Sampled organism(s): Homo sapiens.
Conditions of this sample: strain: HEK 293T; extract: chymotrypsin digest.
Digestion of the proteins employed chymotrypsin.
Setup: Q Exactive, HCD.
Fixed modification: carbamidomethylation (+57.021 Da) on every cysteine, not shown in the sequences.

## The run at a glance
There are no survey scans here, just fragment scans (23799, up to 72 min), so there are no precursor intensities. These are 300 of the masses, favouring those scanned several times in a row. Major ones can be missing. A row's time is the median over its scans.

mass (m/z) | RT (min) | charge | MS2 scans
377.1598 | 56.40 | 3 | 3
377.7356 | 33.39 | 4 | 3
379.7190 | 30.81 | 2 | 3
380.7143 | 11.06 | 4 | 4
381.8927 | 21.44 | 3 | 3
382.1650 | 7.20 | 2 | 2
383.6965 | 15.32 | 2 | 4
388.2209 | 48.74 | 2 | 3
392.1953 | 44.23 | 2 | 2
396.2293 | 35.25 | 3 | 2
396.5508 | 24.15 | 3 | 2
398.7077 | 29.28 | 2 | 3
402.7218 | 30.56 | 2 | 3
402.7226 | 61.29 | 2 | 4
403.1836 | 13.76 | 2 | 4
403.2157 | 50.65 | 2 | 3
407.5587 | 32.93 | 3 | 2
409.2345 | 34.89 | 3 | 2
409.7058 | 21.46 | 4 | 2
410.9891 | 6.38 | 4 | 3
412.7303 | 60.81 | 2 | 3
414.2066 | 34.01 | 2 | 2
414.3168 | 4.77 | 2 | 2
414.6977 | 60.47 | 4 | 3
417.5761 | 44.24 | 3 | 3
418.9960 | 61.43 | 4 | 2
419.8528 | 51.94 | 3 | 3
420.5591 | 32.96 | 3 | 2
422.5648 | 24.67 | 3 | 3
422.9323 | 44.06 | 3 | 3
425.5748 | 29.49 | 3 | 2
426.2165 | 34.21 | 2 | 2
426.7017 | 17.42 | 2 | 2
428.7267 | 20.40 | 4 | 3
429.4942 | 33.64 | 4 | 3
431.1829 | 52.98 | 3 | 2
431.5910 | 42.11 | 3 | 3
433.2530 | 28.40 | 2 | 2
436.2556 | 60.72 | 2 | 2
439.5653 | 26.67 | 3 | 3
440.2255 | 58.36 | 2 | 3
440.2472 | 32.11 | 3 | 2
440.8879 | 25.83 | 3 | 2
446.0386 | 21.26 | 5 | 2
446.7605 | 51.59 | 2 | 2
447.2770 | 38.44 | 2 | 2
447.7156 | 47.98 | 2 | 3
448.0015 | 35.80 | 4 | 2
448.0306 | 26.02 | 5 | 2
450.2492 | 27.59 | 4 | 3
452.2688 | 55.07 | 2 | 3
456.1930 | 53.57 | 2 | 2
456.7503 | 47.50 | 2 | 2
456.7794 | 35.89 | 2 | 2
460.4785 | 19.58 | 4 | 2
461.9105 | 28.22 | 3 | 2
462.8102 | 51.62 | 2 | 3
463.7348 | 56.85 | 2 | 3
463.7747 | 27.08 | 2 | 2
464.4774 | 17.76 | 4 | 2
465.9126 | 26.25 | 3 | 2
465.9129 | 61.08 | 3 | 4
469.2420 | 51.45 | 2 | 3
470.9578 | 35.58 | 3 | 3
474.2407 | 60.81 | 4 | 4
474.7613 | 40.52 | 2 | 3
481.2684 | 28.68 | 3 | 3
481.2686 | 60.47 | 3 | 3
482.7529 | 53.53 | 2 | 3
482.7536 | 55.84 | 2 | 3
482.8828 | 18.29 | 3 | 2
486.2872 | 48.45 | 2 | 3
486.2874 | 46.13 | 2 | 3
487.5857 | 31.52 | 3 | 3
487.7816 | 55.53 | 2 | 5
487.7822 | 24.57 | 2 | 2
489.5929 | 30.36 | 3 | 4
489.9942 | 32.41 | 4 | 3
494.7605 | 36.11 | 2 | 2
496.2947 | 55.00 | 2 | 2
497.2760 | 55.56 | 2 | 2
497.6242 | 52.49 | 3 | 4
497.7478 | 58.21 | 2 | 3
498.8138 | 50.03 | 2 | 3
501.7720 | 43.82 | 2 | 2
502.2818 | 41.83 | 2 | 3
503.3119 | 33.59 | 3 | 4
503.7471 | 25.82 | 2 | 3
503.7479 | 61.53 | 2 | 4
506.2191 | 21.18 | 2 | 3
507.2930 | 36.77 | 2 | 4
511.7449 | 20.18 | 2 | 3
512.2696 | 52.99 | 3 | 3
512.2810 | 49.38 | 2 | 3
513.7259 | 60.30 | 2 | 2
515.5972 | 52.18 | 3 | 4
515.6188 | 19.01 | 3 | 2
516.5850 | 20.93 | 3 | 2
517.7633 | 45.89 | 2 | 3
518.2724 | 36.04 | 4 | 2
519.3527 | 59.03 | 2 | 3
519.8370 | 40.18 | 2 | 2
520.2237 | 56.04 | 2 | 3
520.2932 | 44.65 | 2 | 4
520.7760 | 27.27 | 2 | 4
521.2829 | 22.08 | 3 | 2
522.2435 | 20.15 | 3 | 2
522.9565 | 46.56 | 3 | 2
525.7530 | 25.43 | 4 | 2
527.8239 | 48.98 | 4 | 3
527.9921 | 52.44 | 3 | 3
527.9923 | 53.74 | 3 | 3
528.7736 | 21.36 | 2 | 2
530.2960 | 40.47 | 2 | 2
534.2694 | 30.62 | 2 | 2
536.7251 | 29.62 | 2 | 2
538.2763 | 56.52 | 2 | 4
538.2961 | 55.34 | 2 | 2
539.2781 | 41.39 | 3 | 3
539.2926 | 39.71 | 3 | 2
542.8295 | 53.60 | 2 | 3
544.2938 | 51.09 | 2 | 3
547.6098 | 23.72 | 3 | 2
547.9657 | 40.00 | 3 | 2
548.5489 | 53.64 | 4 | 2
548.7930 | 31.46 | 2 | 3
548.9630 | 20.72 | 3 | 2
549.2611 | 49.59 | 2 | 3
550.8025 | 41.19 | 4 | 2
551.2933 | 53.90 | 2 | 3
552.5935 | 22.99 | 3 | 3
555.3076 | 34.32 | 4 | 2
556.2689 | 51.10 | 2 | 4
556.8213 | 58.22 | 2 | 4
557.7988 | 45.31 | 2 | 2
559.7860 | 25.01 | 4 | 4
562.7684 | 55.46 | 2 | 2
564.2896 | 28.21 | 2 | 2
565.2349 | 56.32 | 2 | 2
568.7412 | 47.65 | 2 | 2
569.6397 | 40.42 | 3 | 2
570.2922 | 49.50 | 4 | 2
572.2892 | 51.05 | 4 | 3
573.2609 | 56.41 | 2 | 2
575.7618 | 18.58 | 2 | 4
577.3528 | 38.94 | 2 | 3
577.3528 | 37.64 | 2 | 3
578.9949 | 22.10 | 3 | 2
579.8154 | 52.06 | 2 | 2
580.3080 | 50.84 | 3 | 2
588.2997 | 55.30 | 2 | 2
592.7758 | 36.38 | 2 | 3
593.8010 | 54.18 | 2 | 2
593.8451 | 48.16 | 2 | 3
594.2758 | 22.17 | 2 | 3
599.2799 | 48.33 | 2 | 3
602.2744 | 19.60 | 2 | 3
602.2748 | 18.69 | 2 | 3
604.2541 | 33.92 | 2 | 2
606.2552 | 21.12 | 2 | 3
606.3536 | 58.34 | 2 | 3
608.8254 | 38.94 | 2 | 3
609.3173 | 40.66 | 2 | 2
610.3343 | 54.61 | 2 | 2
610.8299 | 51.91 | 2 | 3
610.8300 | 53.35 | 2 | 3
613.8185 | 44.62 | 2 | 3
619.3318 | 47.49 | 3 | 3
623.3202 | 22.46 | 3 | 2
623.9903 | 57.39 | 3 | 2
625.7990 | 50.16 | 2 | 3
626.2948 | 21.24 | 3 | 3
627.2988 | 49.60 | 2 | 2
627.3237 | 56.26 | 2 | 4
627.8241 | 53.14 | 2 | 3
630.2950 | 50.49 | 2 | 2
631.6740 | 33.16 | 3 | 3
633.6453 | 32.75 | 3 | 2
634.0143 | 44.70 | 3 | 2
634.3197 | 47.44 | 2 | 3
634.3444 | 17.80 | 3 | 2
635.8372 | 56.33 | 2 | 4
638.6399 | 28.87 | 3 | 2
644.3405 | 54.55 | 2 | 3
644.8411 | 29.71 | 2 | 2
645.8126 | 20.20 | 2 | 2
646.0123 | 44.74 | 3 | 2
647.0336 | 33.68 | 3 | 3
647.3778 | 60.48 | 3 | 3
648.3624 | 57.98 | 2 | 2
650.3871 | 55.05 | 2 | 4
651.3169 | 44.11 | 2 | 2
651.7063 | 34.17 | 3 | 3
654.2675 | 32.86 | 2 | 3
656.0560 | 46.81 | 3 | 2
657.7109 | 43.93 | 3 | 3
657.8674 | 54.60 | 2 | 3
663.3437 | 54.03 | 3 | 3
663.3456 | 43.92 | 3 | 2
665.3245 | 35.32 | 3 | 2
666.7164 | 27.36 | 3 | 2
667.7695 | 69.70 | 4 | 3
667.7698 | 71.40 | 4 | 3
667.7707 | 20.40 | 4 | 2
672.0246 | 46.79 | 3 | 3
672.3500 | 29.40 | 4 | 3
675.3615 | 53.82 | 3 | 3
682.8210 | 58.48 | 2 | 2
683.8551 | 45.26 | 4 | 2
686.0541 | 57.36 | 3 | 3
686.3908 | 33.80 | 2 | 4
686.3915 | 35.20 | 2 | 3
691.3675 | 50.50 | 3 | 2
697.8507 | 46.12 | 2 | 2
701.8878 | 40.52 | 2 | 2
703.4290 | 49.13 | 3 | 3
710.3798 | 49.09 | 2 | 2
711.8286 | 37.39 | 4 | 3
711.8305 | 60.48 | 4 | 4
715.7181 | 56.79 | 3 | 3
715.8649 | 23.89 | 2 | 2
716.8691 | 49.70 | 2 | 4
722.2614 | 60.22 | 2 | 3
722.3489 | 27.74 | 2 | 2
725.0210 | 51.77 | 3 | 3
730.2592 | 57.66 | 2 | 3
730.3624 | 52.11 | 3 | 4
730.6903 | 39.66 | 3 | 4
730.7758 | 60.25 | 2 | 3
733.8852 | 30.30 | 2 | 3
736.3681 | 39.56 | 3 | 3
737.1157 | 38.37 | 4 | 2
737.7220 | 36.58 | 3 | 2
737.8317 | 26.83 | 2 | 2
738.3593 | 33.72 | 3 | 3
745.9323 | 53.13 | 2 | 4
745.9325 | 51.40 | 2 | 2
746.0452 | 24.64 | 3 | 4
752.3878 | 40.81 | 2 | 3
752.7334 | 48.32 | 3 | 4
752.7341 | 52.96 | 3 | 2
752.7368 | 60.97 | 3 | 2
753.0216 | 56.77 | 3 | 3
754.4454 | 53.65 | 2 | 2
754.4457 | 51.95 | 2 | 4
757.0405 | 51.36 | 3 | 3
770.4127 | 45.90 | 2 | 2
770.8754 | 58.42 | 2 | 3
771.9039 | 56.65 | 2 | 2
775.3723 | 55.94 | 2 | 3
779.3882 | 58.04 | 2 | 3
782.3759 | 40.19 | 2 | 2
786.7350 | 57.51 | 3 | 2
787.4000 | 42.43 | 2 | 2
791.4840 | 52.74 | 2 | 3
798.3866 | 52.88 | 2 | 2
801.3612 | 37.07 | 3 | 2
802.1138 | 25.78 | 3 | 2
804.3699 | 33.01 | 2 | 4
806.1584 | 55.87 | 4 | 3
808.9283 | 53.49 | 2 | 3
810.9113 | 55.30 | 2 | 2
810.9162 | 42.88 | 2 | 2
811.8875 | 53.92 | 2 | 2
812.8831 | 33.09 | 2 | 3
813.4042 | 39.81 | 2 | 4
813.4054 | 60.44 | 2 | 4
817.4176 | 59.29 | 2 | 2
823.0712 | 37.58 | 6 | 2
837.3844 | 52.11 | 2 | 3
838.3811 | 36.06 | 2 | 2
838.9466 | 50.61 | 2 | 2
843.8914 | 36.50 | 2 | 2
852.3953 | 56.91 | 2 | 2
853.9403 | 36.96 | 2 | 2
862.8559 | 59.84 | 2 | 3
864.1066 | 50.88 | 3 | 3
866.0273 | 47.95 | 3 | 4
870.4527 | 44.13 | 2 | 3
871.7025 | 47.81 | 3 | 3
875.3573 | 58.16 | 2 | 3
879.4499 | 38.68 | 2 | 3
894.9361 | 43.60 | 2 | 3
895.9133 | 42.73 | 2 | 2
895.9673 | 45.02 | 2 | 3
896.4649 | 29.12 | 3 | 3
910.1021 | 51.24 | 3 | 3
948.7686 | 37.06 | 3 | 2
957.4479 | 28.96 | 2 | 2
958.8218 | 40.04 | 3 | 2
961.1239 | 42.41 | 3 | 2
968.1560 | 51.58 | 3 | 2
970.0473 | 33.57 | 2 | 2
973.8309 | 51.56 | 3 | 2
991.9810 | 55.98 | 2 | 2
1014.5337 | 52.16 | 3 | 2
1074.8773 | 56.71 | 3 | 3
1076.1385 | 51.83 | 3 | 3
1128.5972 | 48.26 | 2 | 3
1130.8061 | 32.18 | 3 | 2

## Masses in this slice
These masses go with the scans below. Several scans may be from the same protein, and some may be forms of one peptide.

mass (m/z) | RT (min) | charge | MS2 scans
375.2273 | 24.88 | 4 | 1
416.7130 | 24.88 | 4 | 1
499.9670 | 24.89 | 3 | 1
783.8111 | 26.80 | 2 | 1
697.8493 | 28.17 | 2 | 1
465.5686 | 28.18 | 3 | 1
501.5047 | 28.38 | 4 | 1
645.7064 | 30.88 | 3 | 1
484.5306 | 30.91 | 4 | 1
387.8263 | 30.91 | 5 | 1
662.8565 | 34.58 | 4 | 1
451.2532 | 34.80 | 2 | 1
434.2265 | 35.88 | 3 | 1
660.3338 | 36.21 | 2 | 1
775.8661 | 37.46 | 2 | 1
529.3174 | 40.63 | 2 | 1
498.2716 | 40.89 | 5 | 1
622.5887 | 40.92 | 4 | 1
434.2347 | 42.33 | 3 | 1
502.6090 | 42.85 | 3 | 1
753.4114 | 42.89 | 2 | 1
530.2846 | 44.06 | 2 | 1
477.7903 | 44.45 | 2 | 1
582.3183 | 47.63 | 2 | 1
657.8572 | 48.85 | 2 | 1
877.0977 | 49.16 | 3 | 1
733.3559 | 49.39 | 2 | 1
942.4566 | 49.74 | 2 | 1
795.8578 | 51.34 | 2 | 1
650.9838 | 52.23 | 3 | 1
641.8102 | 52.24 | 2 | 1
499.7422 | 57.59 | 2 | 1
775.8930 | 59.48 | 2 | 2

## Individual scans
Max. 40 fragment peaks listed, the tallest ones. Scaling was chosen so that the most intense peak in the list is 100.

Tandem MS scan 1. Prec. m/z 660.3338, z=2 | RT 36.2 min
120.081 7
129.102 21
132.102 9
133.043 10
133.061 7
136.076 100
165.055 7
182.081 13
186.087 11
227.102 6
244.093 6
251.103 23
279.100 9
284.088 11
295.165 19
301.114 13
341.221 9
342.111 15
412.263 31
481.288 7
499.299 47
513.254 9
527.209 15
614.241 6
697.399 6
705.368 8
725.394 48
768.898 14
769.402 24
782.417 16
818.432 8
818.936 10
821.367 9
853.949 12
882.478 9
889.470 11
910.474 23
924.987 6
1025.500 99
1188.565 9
Explained peaks: y1 +L 132.102, y2 +Y 295.165, y7 821.367, b4 412.263, b5 +S 499.299, b7 +PE 725.394, b8 +G 782.417, b9 +Q 910.474, b10 +D 1025.500, b10^2 513.254, b11 +Y 1188.565, b5-H2O 481.288, a7 697.399, a9 882.478, int(GQ) 186.087, int(PE) 227.102, int(QD) 244.093, int(DY-CO) 251.103, int(DY) 279.100, int(GQD) 301.114, int(PEGQD) 527.209, immonium Y 136.076
Top candidate: ARIASPEGQDYL
Certainty: 0.99
Source protein: RNA-splicing ligase RtcB homolog (RTCB, Q9Y3I0)

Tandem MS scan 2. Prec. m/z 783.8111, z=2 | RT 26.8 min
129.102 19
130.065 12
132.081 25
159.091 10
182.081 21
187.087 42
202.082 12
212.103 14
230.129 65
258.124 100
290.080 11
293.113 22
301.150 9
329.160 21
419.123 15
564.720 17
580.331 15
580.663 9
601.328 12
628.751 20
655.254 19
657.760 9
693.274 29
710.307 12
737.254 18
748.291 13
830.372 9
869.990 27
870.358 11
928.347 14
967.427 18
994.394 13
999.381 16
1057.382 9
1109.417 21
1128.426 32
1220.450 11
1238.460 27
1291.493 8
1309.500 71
Explained peaks: y1 +Y 182.081, y5 737.254, y7 +KE 994.394, y8 +D 1109.417, y9 +E 1238.460, y10 +A 1309.500, y10^2 655.254, y11^2 +W 748.291, b2 +AW 258.124, b3 +A 329.160, b7 830.372, b8 +H 967.427, b10^2 +CE 628.751, b11^2 +E 693.274, y2-H2O 293.113, y9-H2O 1220.450, y10-H2O 1291.493, a2 230.129, int(CE) 290.080, int(CEE) 419.123, immonium W 159.091
Top candidate: AWAEDKEHCEEY
Certainty: 0.99
Source protein: RNA-splicing ligase RtcB homolog (RTCB, Q9Y3I0)

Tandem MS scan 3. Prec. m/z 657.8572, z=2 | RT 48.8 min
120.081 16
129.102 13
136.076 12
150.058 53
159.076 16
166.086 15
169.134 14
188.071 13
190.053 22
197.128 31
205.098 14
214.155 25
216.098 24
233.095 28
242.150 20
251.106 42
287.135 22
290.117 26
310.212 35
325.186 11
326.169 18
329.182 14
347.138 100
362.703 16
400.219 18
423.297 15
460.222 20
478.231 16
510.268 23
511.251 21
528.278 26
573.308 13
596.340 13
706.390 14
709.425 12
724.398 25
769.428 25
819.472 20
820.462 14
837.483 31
Explained peaks: y1 +M 150.058, y2 +T 251.106, y5 +IGG 478.231, b2 +QL 242.150, b4 +TG 400.219, b5 +Q 528.278, b7 +PV 724.398, b8 +L 837.483, y2-H2O 233.095, y3-H2O 290.117, y4-H2O 347.138, y5-H2O 460.222, y6-H2O 573.308, y8-H2O 769.428, b3-H2O 325.186, b3-NH3 326.169, b5-H2O 510.268, b5-NH3 511.251, b7-H2O 706.390, b8-H2O 819.472, b8-NH3 820.462, a2 214.155, int(TG) 159.076, int(PV-CO) 169.134, int(PV) 197.128, int(GGT) 216.098, int(TGQ) 287.135, int(PVL) 310.212, int(IGGT) 329.182, int(PVLI) 423.297
Top candidate: QLTGQPVLIGGTM
Certainty: 0.99
Source protein: RNA-splicing ligase RtcB homolog (RTCB, Q9Y3I0)

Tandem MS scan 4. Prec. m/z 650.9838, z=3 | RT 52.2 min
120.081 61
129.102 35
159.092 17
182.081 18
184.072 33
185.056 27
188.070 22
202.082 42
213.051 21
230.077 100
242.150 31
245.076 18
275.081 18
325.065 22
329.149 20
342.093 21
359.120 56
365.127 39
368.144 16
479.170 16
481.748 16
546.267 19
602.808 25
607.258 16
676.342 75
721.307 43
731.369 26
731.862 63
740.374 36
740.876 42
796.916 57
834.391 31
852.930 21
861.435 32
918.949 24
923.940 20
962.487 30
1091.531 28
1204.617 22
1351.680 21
Explained peaks: y2 +CW 365.127, y3 +N 479.170, y5 +NK 721.307, y6 +I 834.391, y7 +K 962.487, y7^2 481.748, y8 +E 1091.531, y8^2 546.267, y9 +L 1204.617, y9^2 602.808, y10 +F 1351.680, y10^2 676.342, y11^2 +Q 740.374, y12^2 +L 796.916, y13^2 +E 861.435, y14^2 +D 918.949, b2 +ND 230.077, b3 +E 359.120, y11-H2O^2 731.369, y11-NH3^2 731.862, y13-NH3^2 852.930, b2-NH3 213.051, b3-NH3 342.093, a2 202.082, int(LQ) 242.150, int(DE) 245.076, int(NC) 275.081, immonium F 120.081, immonium W 159.092, y11^2+i 740.876
Top candidate: NDELQFLEKINKNCW
Certainty: 0.99
Source protein: RNA-splicing ligase RtcB homolog (RTCB, Q9Y3I0)

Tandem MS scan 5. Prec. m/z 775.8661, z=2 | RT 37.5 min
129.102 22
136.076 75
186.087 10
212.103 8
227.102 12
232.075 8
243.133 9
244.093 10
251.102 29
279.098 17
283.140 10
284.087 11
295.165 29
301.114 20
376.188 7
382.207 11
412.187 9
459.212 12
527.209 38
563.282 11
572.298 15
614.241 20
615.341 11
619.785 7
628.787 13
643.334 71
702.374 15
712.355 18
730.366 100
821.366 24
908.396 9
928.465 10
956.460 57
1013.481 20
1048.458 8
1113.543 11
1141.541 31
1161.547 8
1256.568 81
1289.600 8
Compared with scan 1, this peptide measures about 231.06 Da heavier. Recurring here: scan 1's y2 and y7. Moved by the same mass: scan 1's b4 to 643.334 (b6 here), b5 to 730.366 (b7 here), b7 to 956.460 (b9 here), b8 to 1013.481 (b10 here), b9 to 1141.541 (b11 here).
Explained peaks: y2 +YL 295.165, y7 821.366, y8 +S 908.396, b2 +AC 232.075, b4 +AR 459.212, b5 +I 572.298, b6 +A 643.334, b7 +S 730.366, b9 +PE 956.460, b10 +G 1013.481, b11 +Q 1141.541, b12 +D 1256.568, b12^2 628.787, b7-H2O 712.355, b12-H2O^2 619.785, a6 615.341, a7 702.374, a9 928.465, a11 1113.543, int(GQ) 186.087, int(PE) 227.102, int(QD) 244.093, int(DY-CO) 251.102, int(DY) 279.098, int(GQD) 301.114, int(PEGQD) 527.209, immonium Y 136.076
Top candidate: ACARIASPEGQDYL
Certainty: 0.99
Source protein: RNA-splicing ligase RtcB homolog (RTCB, Q9Y3I0)

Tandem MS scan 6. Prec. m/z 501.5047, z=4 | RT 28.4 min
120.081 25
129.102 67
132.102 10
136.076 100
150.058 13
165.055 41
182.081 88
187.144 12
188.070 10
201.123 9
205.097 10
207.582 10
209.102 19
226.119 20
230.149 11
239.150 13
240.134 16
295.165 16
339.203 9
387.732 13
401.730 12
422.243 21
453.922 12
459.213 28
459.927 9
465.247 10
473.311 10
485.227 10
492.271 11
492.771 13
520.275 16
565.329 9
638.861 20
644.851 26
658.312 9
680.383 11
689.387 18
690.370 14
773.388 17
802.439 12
Explained peaks: y1 +Y 182.081, b2 +AH 209.102, b10^2 565.329, b11^2 +F 638.861, b12^2 +T 689.387, b12^3 459.927, b12-H2O^2 680.383, immonium F 120.081, immonium Y 136.076
Top candidate: AHKHIVKTVDFTQDSNY
Certainty: 0.90
Source protein: Serine-threonine kinase receptor-associated protein (STRAP, Q9Y3F4)

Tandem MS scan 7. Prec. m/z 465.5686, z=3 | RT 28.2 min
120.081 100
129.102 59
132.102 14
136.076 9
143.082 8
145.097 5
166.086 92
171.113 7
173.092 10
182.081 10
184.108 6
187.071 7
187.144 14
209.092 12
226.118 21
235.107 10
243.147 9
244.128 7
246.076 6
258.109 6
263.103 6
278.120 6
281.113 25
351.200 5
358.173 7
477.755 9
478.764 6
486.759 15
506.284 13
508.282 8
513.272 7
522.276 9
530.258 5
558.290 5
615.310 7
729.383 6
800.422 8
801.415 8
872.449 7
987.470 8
Explained peaks: y1 +F 166.086, y2 +D 281.113, b2 +NK 243.147, b3 +D 358.173, b5 +AT 530.258, b7 +KA 729.383, b8 +A 800.422, b10^2 +TA 486.759, b11^2 +A 522.276, b13^2 +AD 615.310, y2-H2O 263.103, b2-NH3 226.118, b10-H2O^2 477.755, b11-H2O^2 513.272, int(AA) 143.082, int(AT-CO) 145.097, int(AT) 173.092, int(DA) 187.071, int(KD) 244.128, int(AAD) 258.109, immonium F 120.081
Top candidate: NKDATKAATAAADF
Certainty: 0.99
Source protein: Serine-threonine kinase receptor-associated protein (STRAP, Q9Y3F4)

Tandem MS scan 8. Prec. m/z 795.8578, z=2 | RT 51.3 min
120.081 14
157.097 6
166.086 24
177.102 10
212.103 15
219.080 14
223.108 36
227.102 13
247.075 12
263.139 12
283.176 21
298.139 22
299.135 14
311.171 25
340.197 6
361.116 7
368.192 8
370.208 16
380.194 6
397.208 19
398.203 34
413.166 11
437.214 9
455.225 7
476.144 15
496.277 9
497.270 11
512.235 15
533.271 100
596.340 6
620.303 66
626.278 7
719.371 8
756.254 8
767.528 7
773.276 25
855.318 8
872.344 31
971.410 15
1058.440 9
Explained peaks: y1 +F 166.086, y2 +G 223.108, y6 533.271, y7 +S 620.303, y8 +V 719.371, b2 +DM 247.075, b3 +N 361.116, b4 +D 476.144, b7 +PEA 773.276, b8 +V 872.344, b9 +V 971.410, b10 +S 1058.440, b7-NH3 756.254, b8-NH3 855.318, a2 219.080, int(GV) 157.097, int(PGG) 212.103, int(PE) 227.102, int(PEA) 298.139, int(SPGG) 299.135, int(PGGV) 311.171, int(PGGVG) 368.192, int(PEAV) 397.208, int(DPEA) 413.166, int(PEAVV) 496.277, immonium F 120.081
Top candidate: DMNDPEAVVSPGGVGF
Certainty: 0.99
Source protein: RNA-splicing ligase RtcB homolog (RTCB, Q9Y3I0)

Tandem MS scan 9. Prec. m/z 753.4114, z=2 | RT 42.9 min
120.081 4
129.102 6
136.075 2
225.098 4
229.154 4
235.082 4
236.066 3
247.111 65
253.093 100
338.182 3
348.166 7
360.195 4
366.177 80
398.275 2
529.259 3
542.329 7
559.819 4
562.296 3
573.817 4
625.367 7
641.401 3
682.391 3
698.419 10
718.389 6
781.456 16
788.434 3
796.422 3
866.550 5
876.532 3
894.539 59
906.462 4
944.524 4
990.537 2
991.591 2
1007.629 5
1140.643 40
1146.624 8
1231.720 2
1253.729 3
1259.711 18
Explained peaks: y2 +PM 247.111, y3 +I 360.195, y8 788.434, y10 +GV 944.524, y12 +PV 1140.643, y13 +I 1253.729, b2 +DH 253.093, b3 +I 366.177, b5 +PV 562.296, b7 +GV 718.389, b10 +GSK 990.537, b12 +GV 1146.624, b12^2 573.817, b13 +I 1259.711, b2-H2O 235.082, b3-H2O 348.166, a2 225.098, a3 338.182, a13 1231.720, int(KGVI) 398.275
Top candidate: DHIPVGVGSKGVIPM
Certainty: 0.99
Source protein: RNA-splicing ligase RtcB homolog (RTCB, Q9Y3I0)

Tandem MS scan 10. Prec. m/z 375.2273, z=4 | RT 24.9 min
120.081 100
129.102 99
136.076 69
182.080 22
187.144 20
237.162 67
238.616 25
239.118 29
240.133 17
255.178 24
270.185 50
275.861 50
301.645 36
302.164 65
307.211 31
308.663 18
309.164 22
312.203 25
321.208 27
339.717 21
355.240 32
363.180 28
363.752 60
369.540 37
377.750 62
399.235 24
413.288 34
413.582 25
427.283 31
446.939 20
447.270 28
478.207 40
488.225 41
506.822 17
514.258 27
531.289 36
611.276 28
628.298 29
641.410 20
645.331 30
Explained peaks: y4 531.289, y5 +N 645.331, b5 641.410, b5^2 321.208, b6^2 +I 377.750, b7^2 +V 427.283, b10^3 +NDR 413.582, y3-NH3 399.235, y4-NH3 514.258, b5-H2O^2 312.203
Top candidate: KRDKIIVNDRQL
Certainty: 0.90
Source protein: RNA-splicing ligase RtcB homolog (RTCB, Q9Y3I0)

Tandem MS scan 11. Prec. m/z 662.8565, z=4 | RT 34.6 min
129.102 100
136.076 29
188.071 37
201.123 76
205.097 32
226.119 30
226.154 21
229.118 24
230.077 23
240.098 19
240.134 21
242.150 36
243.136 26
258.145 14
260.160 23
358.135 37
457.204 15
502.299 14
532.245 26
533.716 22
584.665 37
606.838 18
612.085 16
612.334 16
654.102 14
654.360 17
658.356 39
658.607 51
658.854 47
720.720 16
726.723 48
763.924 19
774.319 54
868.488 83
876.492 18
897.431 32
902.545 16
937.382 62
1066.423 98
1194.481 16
Explained peaks: y1 +W 205.097, y8 902.545, y9^2 +T 502.299, y14^2 763.924, y16^2 +PK 876.492, y16^3 584.665, y20^3 726.723, b2 +DL 229.118, b8 897.431, a2 201.123, precursor-H2O^4 658.356, int(ISG-H2O) 240.134, int(ISG) 258.145, int(PKEISG) 612.334, precursor-H2O^4+i 658.607, precursor-H2O^4+2i 658.854
Top candidate: DLNKPEAEPKEISGHTSGIKKALW
Certainty: 0.90
Source protein: Serine-threonine kinase receptor-associated protein (STRAP, Q9Y3F4)
Probable co-eluting peptide: NDMRQEYEQL/2 at m/z 663.29, with b2 230.077, y2 260.160, b6 774.319, b7 937.382, b8 1066.423, b9 1194.481

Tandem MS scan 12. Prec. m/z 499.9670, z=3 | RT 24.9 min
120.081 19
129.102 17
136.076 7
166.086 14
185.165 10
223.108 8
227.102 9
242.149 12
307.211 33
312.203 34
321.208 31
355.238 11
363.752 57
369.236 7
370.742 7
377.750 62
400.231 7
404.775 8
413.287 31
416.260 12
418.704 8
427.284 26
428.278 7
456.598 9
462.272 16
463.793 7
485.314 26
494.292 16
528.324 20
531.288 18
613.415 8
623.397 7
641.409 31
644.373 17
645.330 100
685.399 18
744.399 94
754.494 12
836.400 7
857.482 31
The same neutral mass as scan 10, at another charge and at about the same time. Recurring here: that scan's b5, b5^2, b6^2, b7^2, y4 and y5.
Explained peaks: y3 +RQL 416.260, y4 +D 531.288, y5 +N 645.330, y6 +V 744.399, y7 +I 857.482, y11^2 685.399, b3 +KRD 400.231, b4 +K 528.324, b5 +I 641.409, b5^2 321.208, b6 +I 754.494, b6^2 377.750, b7^2 +V 427.284, y2-H2O 242.149, b5-H2O 623.397, b5-H2O^2 312.203, b6-NH3^2 369.236, a5 613.415, precursor-NH3^3 494.292
Top candidate: KRDKIIVNDRQL
Certainty: 0.99
Source protein: RNA-splicing ligase RtcB homolog (RTCB, Q9Y3I0)

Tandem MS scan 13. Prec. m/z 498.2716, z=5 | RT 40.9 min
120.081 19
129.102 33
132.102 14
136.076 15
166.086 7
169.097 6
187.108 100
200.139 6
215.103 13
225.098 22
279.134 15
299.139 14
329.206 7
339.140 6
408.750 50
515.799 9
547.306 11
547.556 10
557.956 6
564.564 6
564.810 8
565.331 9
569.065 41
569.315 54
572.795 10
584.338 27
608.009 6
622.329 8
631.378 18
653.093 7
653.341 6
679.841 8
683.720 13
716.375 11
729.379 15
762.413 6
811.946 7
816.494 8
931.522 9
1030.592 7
Explained peaks: y1 +L 132.102, y5 631.378, y7 +GK 816.494, y7^2 408.750, y8 +D 931.522, y9 +V 1030.592, y9^2 515.799, y10^2 +V 565.331, y13^2 +EQH 762.413, y14^2 +V 811.946, y16^3 +AK 608.009, y18^3 +NI 683.720, b2 +DV 215.103, b12^2 679.841, b13^2 +V 729.379, b15^3 +VD 557.956, a2 187.108, int(AK) 200.139, int(SH) 225.098, int(SHN) 339.140
Top candidate: DVSHNIAKVEQHVVDGKERTLL
Certainty: 0.99
Source protein: RNA-splicing ligase RtcB homolog (RTCB, Q9Y3I0)

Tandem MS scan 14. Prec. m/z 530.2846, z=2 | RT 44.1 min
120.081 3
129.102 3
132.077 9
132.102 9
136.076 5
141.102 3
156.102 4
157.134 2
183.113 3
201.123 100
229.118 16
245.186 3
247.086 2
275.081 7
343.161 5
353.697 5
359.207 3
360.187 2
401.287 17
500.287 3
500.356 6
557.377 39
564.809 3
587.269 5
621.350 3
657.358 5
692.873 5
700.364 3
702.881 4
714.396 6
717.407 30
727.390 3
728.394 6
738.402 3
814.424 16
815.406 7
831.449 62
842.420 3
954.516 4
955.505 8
Explained peaks: y1 +L 132.102, y2 +L 245.186, y3 +R 401.287, y4 +V 500.356, y5 +G 557.377, y6 +C 717.407, y6^2 359.207, y7 +N 831.449, b2 +DI 229.118, b3 +N 343.161, y7-NH3 814.424, a2 201.123, int(NC-CO) 247.086, int(NC) 275.081
Top candidate: DINCGVRLL
Certainty: 0.99
Source protein: RNA-splicing ligase RtcB homolog (RTCB, Q9Y3I0)

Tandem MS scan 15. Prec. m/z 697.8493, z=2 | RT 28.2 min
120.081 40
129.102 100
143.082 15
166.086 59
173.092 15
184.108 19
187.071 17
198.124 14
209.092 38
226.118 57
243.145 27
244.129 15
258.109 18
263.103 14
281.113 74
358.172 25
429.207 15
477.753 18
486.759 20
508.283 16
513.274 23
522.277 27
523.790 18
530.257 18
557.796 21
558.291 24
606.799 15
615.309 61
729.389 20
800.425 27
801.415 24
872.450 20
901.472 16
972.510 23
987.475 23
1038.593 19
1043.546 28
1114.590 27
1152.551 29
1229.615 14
Same neutral mass as scan 7, in a different charge state and at about the same time. Recurring here: that scan's b5, b7, b8, b10^2, b11^2, b13^2, y1 and y2.
Explained peaks: y1 +F 166.086, y2 +D 281.113, y12 1152.551, b2 +NK 243.145, b3 +D 358.172, b4 +A 429.207, b5 +T 530.257, b7 +KA 729.389, b8 +A 800.425, b9 +T 901.472, b10 +A 972.510, b10^2 486.759, b11 +A 1043.546, b11^2 522.277, b12 +A 1114.590, b12^2 557.796, b13 +D 1229.615, b13^2 615.309, y2-H2O 263.103, b2-NH3 226.118, b10-H2O^2 477.753, b11-H2O^2 513.274, b13-NH3^2 606.799, int(AA) 143.082, int(AT) 173.092, int(DA) 187.071, int(KD) 244.129, int(AAD) 258.109, immonium F 120.081
Top candidate: NKDATKAATAAADF
Certainty: 0.99
Source protein: Serine-threonine kinase receptor-associated protein (STRAP, Q9Y3F4)

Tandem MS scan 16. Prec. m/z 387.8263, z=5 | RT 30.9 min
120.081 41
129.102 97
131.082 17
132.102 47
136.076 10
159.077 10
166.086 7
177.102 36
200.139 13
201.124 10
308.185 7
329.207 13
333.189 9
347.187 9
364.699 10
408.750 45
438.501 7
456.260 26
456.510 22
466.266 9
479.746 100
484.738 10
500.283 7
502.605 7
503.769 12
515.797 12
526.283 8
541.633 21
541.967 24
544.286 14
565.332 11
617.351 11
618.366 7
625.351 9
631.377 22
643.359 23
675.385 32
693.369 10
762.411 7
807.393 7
Relative to scan 13, the neutral mass is about 552.23 Da lighter. Recurring here: scan 13's y1, y5, y7^2, y9^2, y10^2 and y13^2.
Explained peaks: y1 +L 132.102, y5 631.377, y7^2 +GK 408.750, y8^2 +D 466.266, y9^2 +V 515.797, y10^2 +V 565.332, y13^2 +EQH 762.411, y14^3 +V 541.633, y11-NH3^2 625.351, int(ERTL) 500.283, y14^3+i 541.967
Top candidate: IAKVEQHVVDGKERTLL
Certainty: 0.99
Source protein: RNA-splicing ligase RtcB homolog (RTCB, Q9Y3I0)

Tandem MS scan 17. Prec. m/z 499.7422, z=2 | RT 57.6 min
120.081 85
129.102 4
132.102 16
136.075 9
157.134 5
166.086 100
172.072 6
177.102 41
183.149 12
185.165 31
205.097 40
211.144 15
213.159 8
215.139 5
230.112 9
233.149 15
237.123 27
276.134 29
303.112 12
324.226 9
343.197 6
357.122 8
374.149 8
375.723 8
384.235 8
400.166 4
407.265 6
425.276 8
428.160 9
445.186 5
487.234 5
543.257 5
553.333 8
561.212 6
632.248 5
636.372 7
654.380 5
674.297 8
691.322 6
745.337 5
Explained peaks: y1 +F 166.086, y2 +A 237.123, b2 +GF 205.097, b3 +A 276.134, b7 691.322, b6-NH3 543.257, b7-NH3 674.297, b8-NH3 745.337, a2 177.102, int(GN) 172.072, int(GNM) 303.112, int(GNMA) 374.149, immonium F 120.081
Top candidate: GFAIGNMAAF
Certainty: 0.99
Source protein: RNA-splicing ligase RtcB homolog (RTCB, Q9Y3I0)

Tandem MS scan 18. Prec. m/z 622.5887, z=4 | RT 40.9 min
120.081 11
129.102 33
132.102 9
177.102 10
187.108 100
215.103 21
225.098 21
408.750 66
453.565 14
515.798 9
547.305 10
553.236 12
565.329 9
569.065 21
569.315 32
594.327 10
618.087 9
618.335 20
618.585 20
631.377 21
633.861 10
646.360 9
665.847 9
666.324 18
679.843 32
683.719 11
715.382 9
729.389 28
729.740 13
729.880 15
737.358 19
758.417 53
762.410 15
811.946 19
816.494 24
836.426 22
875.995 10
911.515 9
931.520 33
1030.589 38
Same neutral mass as scan 13, at another charge and at about the same time. Recurring here: that scan's y7^2, y8, y9, y9^2, y10^2, y13^2, y14^2 and y18^3.
Explained peaks: y1 +L 132.102, y5 631.377, y7 +GK 816.494, y7^2 408.750, y8 +D 931.520, y9 +V 1030.589, y9^2 515.798, y10^2 +V 565.329, y11^2 +H 633.861, y13^2 +EQ 762.410, y14^2 +V 811.946, y15^2 +K 875.995, y16^2 +A 911.515, y18^3 +NI 683.719, y19^4 +H 547.305, y20^3 +S 758.417, y20^4 569.065, b2 +DV 215.103, b5 +SHN 553.236, b6 +I 666.324, b7 +A 737.358, b12^2 679.843, b12^3 453.565, b15^2 +VVD 836.426, a2 187.108, precursor-H2O^4 618.087, precursor-NH3^4 618.335, int(SH) 225.098, y20^4+i 569.315, precursor-NH3^4+i 618.585
Top candidate: DVSHNIAKVEQHVVDGKERTLL
Certainty: 0.99
Source protein: RNA-splicing ligase RtcB homolog (RTCB, Q9Y3I0)

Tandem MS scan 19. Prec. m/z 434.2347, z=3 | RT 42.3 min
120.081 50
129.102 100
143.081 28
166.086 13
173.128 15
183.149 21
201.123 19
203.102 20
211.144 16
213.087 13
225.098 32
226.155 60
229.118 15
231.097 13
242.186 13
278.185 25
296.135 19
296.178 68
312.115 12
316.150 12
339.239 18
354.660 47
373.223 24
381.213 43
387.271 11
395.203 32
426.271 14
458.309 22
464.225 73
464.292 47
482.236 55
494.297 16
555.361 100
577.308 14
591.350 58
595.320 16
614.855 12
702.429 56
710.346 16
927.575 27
Explained peaks: y1 +F 166.086, y3 +KS 381.213, y4 +I 494.297, y5 +P 591.350, y5^2 296.178, b2 +HS 225.098, b3 +A 296.135, b4 +V 395.203, b5 +S 482.236, b6 +L 595.320, b7 +D 710.346, b5-H2O 464.225, b6-H2O 577.308, int(SL-CO) 173.128, int(PI-CO) 183.149, int(SL) 201.123, int(PI) 211.144, int(DP) 213.087, int(LD) 229.118, int(IK) 242.186, int(SLD) 316.150, int(PIK) 339.239, int(PIKS) 426.271, immonium F 120.081
Top candidate: HSAVSLDPIKSF
Certainty: 0.99
Source protein: Serine-threonine kinase receptor-associated protein (STRAP, Q9Y3F4)
Probable co-eluting peptide: AATEPKFPAVRL/3 at m/z 433.92, with b2 143.081, y3 387.271, y4 458.309, y5 555.361, y6 702.429, y8 927.575

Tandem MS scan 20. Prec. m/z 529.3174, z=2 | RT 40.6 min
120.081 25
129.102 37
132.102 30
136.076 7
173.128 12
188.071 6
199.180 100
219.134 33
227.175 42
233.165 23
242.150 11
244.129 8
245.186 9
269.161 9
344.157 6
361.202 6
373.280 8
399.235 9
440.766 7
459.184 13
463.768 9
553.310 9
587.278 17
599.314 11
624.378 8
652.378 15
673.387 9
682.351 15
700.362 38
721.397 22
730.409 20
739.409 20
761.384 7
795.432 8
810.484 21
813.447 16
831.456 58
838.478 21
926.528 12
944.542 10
Explained peaks: y1 +L 132.102, y2 +L 245.186, y3 +K 373.280, y6 +GQD 673.387, y7 +G 730.409, y8 +T 831.456, y9 +L 944.542, b2 +LL 227.175, b8 813.447, b9 +L 926.528, b9^2 463.768, b8-H2O 795.432, a2 199.180, int(DK) 244.129, int(TGGQ) 344.157
Top candidate: LLTGGQDKLL
Certainty: 0.99
Source protein: Serine-threonine kinase receptor-associated protein (STRAP, Q9Y3F4)

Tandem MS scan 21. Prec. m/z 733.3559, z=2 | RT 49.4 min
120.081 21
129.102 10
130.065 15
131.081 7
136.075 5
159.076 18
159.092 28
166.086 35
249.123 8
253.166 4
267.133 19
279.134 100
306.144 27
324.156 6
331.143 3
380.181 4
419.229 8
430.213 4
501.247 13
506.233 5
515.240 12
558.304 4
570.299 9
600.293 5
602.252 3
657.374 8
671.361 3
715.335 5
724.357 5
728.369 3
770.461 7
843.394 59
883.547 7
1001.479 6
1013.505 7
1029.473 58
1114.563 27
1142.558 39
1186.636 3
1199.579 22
Explained peaks: y1 +F 166.086, y2 +T 267.133, y3 +G 324.156, b5 570.299, b7 +TG 728.369, b8 +D 843.394, b9 +W 1029.473, b9^2 515.240, b10 +I 1142.558, b11 +G 1199.579, b11^2 600.293, y2-H2O 249.123, y3-H2O 306.144, y4-H2O 419.229, b2-NH3 253.166, b9-H2O^2 506.233, a9 1001.479, a10 1114.563, precursor-H2O^2 724.357, int(TG-CO) 131.081, int(TG) 159.076, immonium F 120.081, immonium W 159.092
Top candidate: LRQGDTGDWIGTF
Certainty: 0.99
Source protein: Serine-threonine kinase receptor-associated protein (STRAP, Q9Y3F4)

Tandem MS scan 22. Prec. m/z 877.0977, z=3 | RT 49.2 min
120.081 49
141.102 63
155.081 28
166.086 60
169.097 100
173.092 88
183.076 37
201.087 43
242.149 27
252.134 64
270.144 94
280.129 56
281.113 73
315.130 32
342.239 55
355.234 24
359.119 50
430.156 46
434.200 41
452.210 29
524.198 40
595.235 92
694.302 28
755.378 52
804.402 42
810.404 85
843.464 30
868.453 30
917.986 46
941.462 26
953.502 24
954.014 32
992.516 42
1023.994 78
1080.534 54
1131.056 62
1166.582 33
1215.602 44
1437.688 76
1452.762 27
Explained peaks: y1 +F 166.086, y2 +D 281.113, y5 +GGE 524.198, y6 +A 595.235, y7 +V 694.302, y13 1437.688, y19^2 1023.994, y20^2 +I 1080.534, y21^2 +T 1131.056, y22^2 +A 1166.582, y23^3 +P 810.404, b2 +EA 201.087, b2-H2O 183.076, b3-H2O 280.129, b5-H2O 452.210, a2 173.092, a3 270.144, int(AP-CO) 141.102, int(AP) 169.097, int(AGGE) 315.130, int(GGED) 359.119, immonium F 120.081
Top candidate: EAPATINSASLHPEKEFLVAGGEDF
Certainty: 0.90
Source protein: Serine-threonine kinase receptor-associated protein (STRAP, Q9Y3F4)

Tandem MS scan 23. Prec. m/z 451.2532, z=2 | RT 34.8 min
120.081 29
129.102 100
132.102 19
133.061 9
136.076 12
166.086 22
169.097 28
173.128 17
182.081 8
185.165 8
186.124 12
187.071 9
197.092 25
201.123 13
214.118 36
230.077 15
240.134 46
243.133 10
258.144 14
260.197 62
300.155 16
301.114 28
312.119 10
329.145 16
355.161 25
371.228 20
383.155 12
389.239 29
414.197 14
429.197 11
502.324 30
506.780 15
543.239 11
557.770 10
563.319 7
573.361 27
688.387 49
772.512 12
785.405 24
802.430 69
Explained peaks: y1 +L 132.102, y2 +K 260.197, y3 +E 389.239, y4 +L 502.324, y5 +A 573.361, y6 +D 688.387, y7 +N 802.430, b2 +VN 214.118, b3 +D 329.145, y3-H2O 371.228, y7-NH3 785.405, b2-NH3 197.092, b3-NH3 312.119, b4-NH3 383.155, a2 186.124, int(DA) 187.071, int(ND) 230.077, int(EK-H2O) 240.134, int(LE) 243.133, int(EK) 258.144, int(DAL) 300.155, int(NDA) 301.114, int(NDAL) 414.197, int(DALE) 429.197
Top candidate: VNDALEKL
Certainty: 0.99
Source protein: RNA-splicing ligase RtcB homolog (RTCB, Q9Y3I0)

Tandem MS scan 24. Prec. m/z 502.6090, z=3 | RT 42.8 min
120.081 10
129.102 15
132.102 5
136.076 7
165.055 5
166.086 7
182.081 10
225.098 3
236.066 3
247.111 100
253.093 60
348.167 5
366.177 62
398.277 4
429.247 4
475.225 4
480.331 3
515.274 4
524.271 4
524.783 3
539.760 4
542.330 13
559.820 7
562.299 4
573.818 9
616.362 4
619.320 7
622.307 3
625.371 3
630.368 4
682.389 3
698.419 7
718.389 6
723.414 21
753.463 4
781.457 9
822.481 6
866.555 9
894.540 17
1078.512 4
Same neutral mass as scan 9, at another charge and at about the same time. The peaks in common include scan 9's b2, b3, b5, b7, b12^2 and y2.
Explained peaks: y2 +PM 247.111, b2 +DH 253.093, b3 +I 366.177, b5 +PV 562.299, b6 +G 619.320, b7 +V 718.389, b12^2 573.818, b3-H2O 348.167, b11-H2O^2 515.274, a2 225.098, int(KGVI) 398.277
Top candidate: DHIPVGVGSKGVIPM
Certainty: 0.99
Source protein: RNA-splicing ligase RtcB homolog (RTCB, Q9Y3I0)

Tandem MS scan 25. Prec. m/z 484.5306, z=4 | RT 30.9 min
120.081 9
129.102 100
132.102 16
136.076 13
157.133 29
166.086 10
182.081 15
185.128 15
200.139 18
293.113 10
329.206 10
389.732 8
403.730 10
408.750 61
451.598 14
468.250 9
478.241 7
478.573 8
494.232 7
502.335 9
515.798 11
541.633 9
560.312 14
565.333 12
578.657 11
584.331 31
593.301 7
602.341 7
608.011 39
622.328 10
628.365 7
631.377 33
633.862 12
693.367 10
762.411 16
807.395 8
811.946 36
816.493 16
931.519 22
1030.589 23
The same neutral mass as scan 16, at another charge and at about the same time. Recurring here: scan 16's y1, y5, y7^2, y9^2, y10^2, y13^2 and y14^3.
Explained peaks: y1 +L 132.102, y4 +RTL 502.335, y5 +E 631.377, y7 +GK 816.493, y7^2 408.750, y8 +D 931.519, y9 +V 1030.589, y9^2 515.798, y10^2 +V 565.333, y11^2 +H 633.862, y13^2 +EQ 762.411, y14^2 +V 811.946, y14^3 541.633, y15^3 +K 584.331, y16^3 +A 608.011, b2 +IA 185.128, b7^2 403.730, b10^2 +VVD 560.312, a2 157.133, int(AK) 200.139, int(VEQH) 494.232
Top candidate: IAKVEQHVVDGKERTLL
Certainty: 0.99
Source protein: RNA-splicing ligase RtcB homolog (RTCB, Q9Y3I0)

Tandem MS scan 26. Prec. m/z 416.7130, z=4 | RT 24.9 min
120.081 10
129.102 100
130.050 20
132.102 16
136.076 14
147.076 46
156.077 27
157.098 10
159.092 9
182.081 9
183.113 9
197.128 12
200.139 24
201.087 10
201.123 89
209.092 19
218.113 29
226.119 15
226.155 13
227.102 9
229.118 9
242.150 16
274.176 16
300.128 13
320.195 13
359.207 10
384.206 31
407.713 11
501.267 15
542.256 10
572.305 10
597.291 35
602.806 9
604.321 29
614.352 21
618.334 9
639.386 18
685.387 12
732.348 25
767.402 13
Explained peaks: y1 +H 156.077, y3 +SG 300.128, y5 +EI 542.256, y7 +PK 767.402, y7^2 384.206, y11^2 597.291, b2 +DL 229.118, a2 201.123
Top candidate: DLNKPEAEPKEISGH
Certainty: 0.90
Source protein: Serine-threonine kinase receptor-associated protein (STRAP, Q9Y3F4)

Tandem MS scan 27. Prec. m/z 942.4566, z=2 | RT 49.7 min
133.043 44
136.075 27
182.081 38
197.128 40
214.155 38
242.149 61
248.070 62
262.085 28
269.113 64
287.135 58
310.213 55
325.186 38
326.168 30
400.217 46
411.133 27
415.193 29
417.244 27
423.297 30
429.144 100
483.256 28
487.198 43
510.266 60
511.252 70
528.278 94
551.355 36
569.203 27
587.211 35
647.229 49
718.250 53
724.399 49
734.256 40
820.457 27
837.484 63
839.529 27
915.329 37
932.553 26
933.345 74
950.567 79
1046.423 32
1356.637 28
Explained peaks: y1 +Y 182.081, y2 +S 269.113, y3 +C 429.144, y5 +GT 587.211, y6 +M 718.250, y9 +GGT 933.345, y10 +I 1046.423, b2 +QL 242.149, b4 +TG 400.217, b5 +Q 528.278, b7 +PV 724.399, b8 +L 837.484, b9 +I 950.567, y3-H2O 411.133, y5-H2O 569.203, y9-H2O 915.329, b3-H2O 325.186, b3-NH3 326.168, b5-H2O 510.266, b5-NH3 511.252, b8-NH3 820.457, b9-H2O 932.553, a2 214.155, int(PV) 197.128, int(CS) 248.070, int(TC) 262.085, int(TGQ) 287.135, int(PVL) 310.213, int(PVLI) 423.297, immonium C(cam) 133.043, immonium Y 136.075
Top candidate: QLTGQPVLIGGTMGTCSY picked at isotope +1
Certainty: 0.99
Source protein: RNA-splicing ligase RtcB homolog (RTCB, Q9Y3I0)

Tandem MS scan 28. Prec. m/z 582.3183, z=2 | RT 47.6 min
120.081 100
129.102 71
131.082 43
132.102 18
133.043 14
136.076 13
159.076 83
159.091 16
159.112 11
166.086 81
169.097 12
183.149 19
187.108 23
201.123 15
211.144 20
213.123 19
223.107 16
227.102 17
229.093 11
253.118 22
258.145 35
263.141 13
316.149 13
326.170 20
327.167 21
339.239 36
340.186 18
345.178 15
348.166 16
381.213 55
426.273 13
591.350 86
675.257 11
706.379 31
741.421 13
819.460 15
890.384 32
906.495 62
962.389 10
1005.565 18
Relative to scan 19, the neutral mass is about 137.06 Da lighter. The peaks in common include scan 19's y1, y3 and y5. Shifted by that mass: scan 19's b3 to 159.076 (b2 here), b4 to 258.145 (b3 here), b5 to 345.178 (b4 here).
Explained peaks: y1 +F 166.086, y2 +S 253.118, y3 +K 381.213, y5 +PI 591.350, y6 +D 706.379, y7 +L 819.460, y8 +S 906.495, y9 +V 1005.565, b2 +SA 159.076, b3 +V 258.145, b4 +S 345.178, b4-H2O 327.167, a2 131.082, int(VS-CO) 159.112, int(VS-H2O) 169.097, int(PI-CO) 183.149, int(VS) 187.108, int(SL) 201.123, int(PI) 211.144, int(SLD) 316.149, int(LDP) 326.170, int(PIK) 339.239, int(PIKS) 426.273, immonium F 120.081
Top candidate: SAVSLDPIKSF
Certainty: 0.99
Source protein: Serine-threonine kinase receptor-associated protein (STRAP, Q9Y3F4)

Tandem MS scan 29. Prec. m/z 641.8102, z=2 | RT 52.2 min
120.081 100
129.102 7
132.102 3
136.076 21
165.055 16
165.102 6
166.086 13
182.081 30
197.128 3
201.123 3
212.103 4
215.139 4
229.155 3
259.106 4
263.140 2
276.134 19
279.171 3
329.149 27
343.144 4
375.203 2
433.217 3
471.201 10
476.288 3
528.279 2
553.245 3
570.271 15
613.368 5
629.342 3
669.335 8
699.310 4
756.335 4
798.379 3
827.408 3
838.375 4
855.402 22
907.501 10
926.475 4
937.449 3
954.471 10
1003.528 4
Explained peaks: y1 +Y 182.081, y2 +F 329.149, b2 +VP 197.128, b5 +NMQ 570.271, b6 +V 669.335, b7 +E 798.379, b8 +G 855.402, b9 +V 954.471, b5-NH3 553.245, b8-NH3 838.375, b9-NH3 937.449, a8 827.408, a9 926.475, int(PN) 212.103, int(PNM) 343.144, int(PNMQ) 471.201, int(PNMQVE) 699.310, immonium F 120.081, immonium Y 136.076
Top candidate: VPNMQVEGVFY
Certainty: 0.95
Source protein: RNA-splicing ligase RtcB homolog (RTCB, Q9Y3I0)

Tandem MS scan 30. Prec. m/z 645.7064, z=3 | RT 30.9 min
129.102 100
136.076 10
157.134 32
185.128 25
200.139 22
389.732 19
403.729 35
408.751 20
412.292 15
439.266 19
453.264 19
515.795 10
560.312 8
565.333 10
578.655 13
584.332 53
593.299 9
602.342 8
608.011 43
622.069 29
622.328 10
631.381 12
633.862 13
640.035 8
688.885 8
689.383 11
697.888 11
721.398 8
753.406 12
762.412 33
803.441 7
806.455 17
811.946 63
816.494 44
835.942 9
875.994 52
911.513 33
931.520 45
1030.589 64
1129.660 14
The same neutral mass as scan 16, in a different charge state and at about the same time. Shared peaks include that scan's y5, y7^2, y9^2, y10^2 and y13^2.
Explained peaks: y5 631.381, y7 +GK 816.494, y7^2 408.751, y8 +D 931.520, y9 +V 1030.589, y9^2 515.795, y10 +V 1129.660, y10^2 565.333, y11^2 +H 633.862, y12^2 +Q 697.888, y13^2 +E 762.412, y14^2 +V 811.946, y15^2 +K 875.994, y15^3 584.332, y16^2 +A 911.513, y16^3 608.011, b2 +IA 185.128, b4 +KV 412.292, b7 +EQH 806.455, b7^2 403.729, b8^2 +V 453.264, b10^2 +VD 560.312, y12-H2O^2 688.885, y12-NH3^2 689.383, y13-H2O^2 753.406, y14-NH3^2 803.441, a2 157.134, precursor-NH3^3 640.035, int(AK) 200.139
Top candidate: IAKVEQHVVDGKERTLL
Certainty: 0.99
Source protein: RNA-splicing ligase RtcB homolog (RTCB, Q9Y3I0)

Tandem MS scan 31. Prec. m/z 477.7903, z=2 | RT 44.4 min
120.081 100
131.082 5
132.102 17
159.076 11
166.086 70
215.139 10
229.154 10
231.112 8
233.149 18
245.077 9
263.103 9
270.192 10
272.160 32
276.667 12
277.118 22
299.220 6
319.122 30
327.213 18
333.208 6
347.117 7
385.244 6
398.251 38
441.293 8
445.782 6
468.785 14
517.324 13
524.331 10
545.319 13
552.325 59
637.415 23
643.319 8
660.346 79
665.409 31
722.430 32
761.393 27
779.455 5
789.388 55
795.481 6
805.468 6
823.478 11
Explained peaks: y1 +L 132.102, y2 +T 233.149, b3 +RGL 327.213, b5 +PQ 552.325, b5^2 276.667, b6 +L 665.409, b6^2 333.208, b7 +G 722.430, b8 +T 823.478, y2-H2O 215.139, y3-H2O 272.160, y4-H2O 385.244, b8-H2O 805.468, a3 299.220, a5 524.331, a6 637.415, a8 795.481, precursor-H2O^2 468.785
Top candidate: RGLPQLGTL
Certainty: 0.99
Source protein: RNA-splicing ligase RtcB homolog (RTCB, Q9Y3I0)

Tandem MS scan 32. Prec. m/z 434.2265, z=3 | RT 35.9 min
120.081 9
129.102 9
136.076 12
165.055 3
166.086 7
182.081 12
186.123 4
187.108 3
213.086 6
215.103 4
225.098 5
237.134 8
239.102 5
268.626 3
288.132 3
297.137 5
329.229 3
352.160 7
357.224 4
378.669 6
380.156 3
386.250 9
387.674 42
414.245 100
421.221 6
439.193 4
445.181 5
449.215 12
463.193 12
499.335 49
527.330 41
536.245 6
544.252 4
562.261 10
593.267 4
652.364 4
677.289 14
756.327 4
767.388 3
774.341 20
Explained peaks: y1 +Y 182.081, y2 +G 239.102, y4 +HS 463.193, y5 +V 562.261, y6 +D 677.289, y7 +P 774.341, y7^2 387.674, b3 +RSI 357.224, b4 +G 414.245, b5 +L 527.330, y4-H2O 445.181, y5-H2O 544.252, y7-H2O 756.327, y7-H2O^2 378.669, a3 329.229, a4 386.250, a5 499.335, int(DV-CO) 187.108, int(PD) 213.086, int(DV) 215.103, int(HS) 225.098, int(VH) 237.134, int(DVH) 352.160, int(DVHS) 439.193, int(PDVH) 449.215, int(PDVHS) 536.245, int(PDVHSG) 593.267, immonium Y 136.076
Top candidate: RSIGLPDVHSGY
Certainty: 0.99
Source protein: RNA-splicing ligase RtcB homolog (RTCB, Q9Y3I0)

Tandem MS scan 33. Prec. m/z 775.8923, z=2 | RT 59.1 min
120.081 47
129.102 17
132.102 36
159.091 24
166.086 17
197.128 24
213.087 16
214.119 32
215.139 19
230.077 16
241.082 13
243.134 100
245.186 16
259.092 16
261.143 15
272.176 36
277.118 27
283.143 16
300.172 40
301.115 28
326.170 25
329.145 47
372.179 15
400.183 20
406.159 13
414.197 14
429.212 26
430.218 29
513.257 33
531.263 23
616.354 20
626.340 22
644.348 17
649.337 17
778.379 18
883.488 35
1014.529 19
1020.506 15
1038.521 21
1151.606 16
Against scan 23, this peptide measures about 649.28 Da heavier. The peaks in common include that scan's b2, b3 and y1. Shifted by that mass: that scan's y3 to 1038.521 (y8 here), y4 to 1151.606 (y9 here).
Explained peaks: y1 +L 132.102, y2 +E 261.143, y8 1038.521, y9 +L 1151.606, b2 +VN 214.119, b3 +D 329.145, b4 +A 400.183, b8 883.488, b9 +M 1014.529, y2-H2O 243.134, y3-H2O 372.179, y8-H2O 1020.506, int(ND) 230.077, int(EE-H2O) 241.082, int(EE) 259.092, int(FE) 277.118, int(NDA) 301.115, int(FEE) 406.159, int(NDAL) 414.197, immonium F 120.081
Top candidate: VNDALEKLMFEEL
Certainty: 0.99
Source protein: RNA-splicing ligase RtcB homolog (RTCB, Q9Y3I0)

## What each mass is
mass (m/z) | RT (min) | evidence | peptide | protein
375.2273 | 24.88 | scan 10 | KRDKIIVNDRQL | RTCB
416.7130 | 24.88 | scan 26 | DLNKPEAEPKEISGH | STRAP
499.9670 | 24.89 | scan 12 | KRDKIIVNDRQL | RTCB
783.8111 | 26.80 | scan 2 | AWAEDKEHCEEY | RTCB
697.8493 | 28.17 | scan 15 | NKDATKAATAAADF | STRAP
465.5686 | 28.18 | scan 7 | NKDATKAATAAADF | STRAP
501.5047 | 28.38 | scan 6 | AHKHIVKTVDFTQDSNY | STRAP
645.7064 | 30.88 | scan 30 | IAKVEQHVVDGKERTLL | RTCB
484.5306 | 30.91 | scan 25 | IAKVEQHVVDGKERTLL | RTCB
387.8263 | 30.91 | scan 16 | IAKVEQHVVDGKERTLL | RTCB
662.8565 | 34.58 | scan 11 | DLNKPEAEPKEISGHTSGIKKALW | STRAP
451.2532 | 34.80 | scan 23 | VNDALEKL | RTCB
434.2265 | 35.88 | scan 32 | RSIGLPDVHSGY | RTCB
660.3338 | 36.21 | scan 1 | ARIASPEGQDYL | RTCB
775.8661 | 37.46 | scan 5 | ACARIASPEGQDYL | RTCB
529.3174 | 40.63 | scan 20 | LLTGGQDKLL | STRAP
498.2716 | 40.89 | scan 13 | DVSHNIAKVEQHVVDGKERTLL | RTCB
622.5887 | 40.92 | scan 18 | DVSHNIAKVEQHVVDGKERTLL | RTCB
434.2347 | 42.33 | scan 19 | HSAVSLDPIKSF | STRAP
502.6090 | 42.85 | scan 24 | DHIPVGVGSKGVIPM | RTCB
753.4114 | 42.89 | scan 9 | DHIPVGVGSKGVIPM | RTCB
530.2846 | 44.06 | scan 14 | DINCGVRLL | RTCB
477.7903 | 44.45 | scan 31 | RGLPQLGTL | RTCB
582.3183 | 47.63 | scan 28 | SAVSLDPIKSF | STRAP
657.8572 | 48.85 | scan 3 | QLTGQPVLIGGTM | RTCB
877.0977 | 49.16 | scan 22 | EAPATINSASLHPEKEFLVAGGEDF | STRAP
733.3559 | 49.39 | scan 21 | LRQGDTGDWIGTF | STRAP
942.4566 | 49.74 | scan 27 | QLTGQPVLIGGTMGTCSY picked at isotope +1 | RTCB
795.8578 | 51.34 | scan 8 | DMNDPEAVVSPGGVGF | RTCB
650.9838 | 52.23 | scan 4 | NDELQFLEKINKNCW | RTCB
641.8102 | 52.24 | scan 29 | VPNMQVEGVFY | RTCB
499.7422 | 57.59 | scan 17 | GFAIGNMAAF | RTCB
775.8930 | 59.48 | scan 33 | VNDALEKLMFEEL | RTCB

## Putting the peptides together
- Scans 1, 2, 3, 4, 5, 8, 9, 10, 12, 13, 14, 16, 17, 18, 23, 24, 25, 27, 29, 30, 31, 32 and 33: 18 peptides of RNA-splicing ligase RtcB homolog (RTCB, Q9Y3I0). These scans cover residues 6-20, 27-50, 81-127, 149-163, 185-196, 214-222, 282-307, 350-371 and 393-410 of its 505 residues.
- Scans 6, 7, 11, 15, 19, 20, 21, 22, 26 and 28: 9 peptides of Serine-threonine kinase receptor-associated protein (STRAP, Q9Y3F4). These scans cover residues 43-55, 68-81, 98-124, 128-151 and 209-245 of its 350 residues.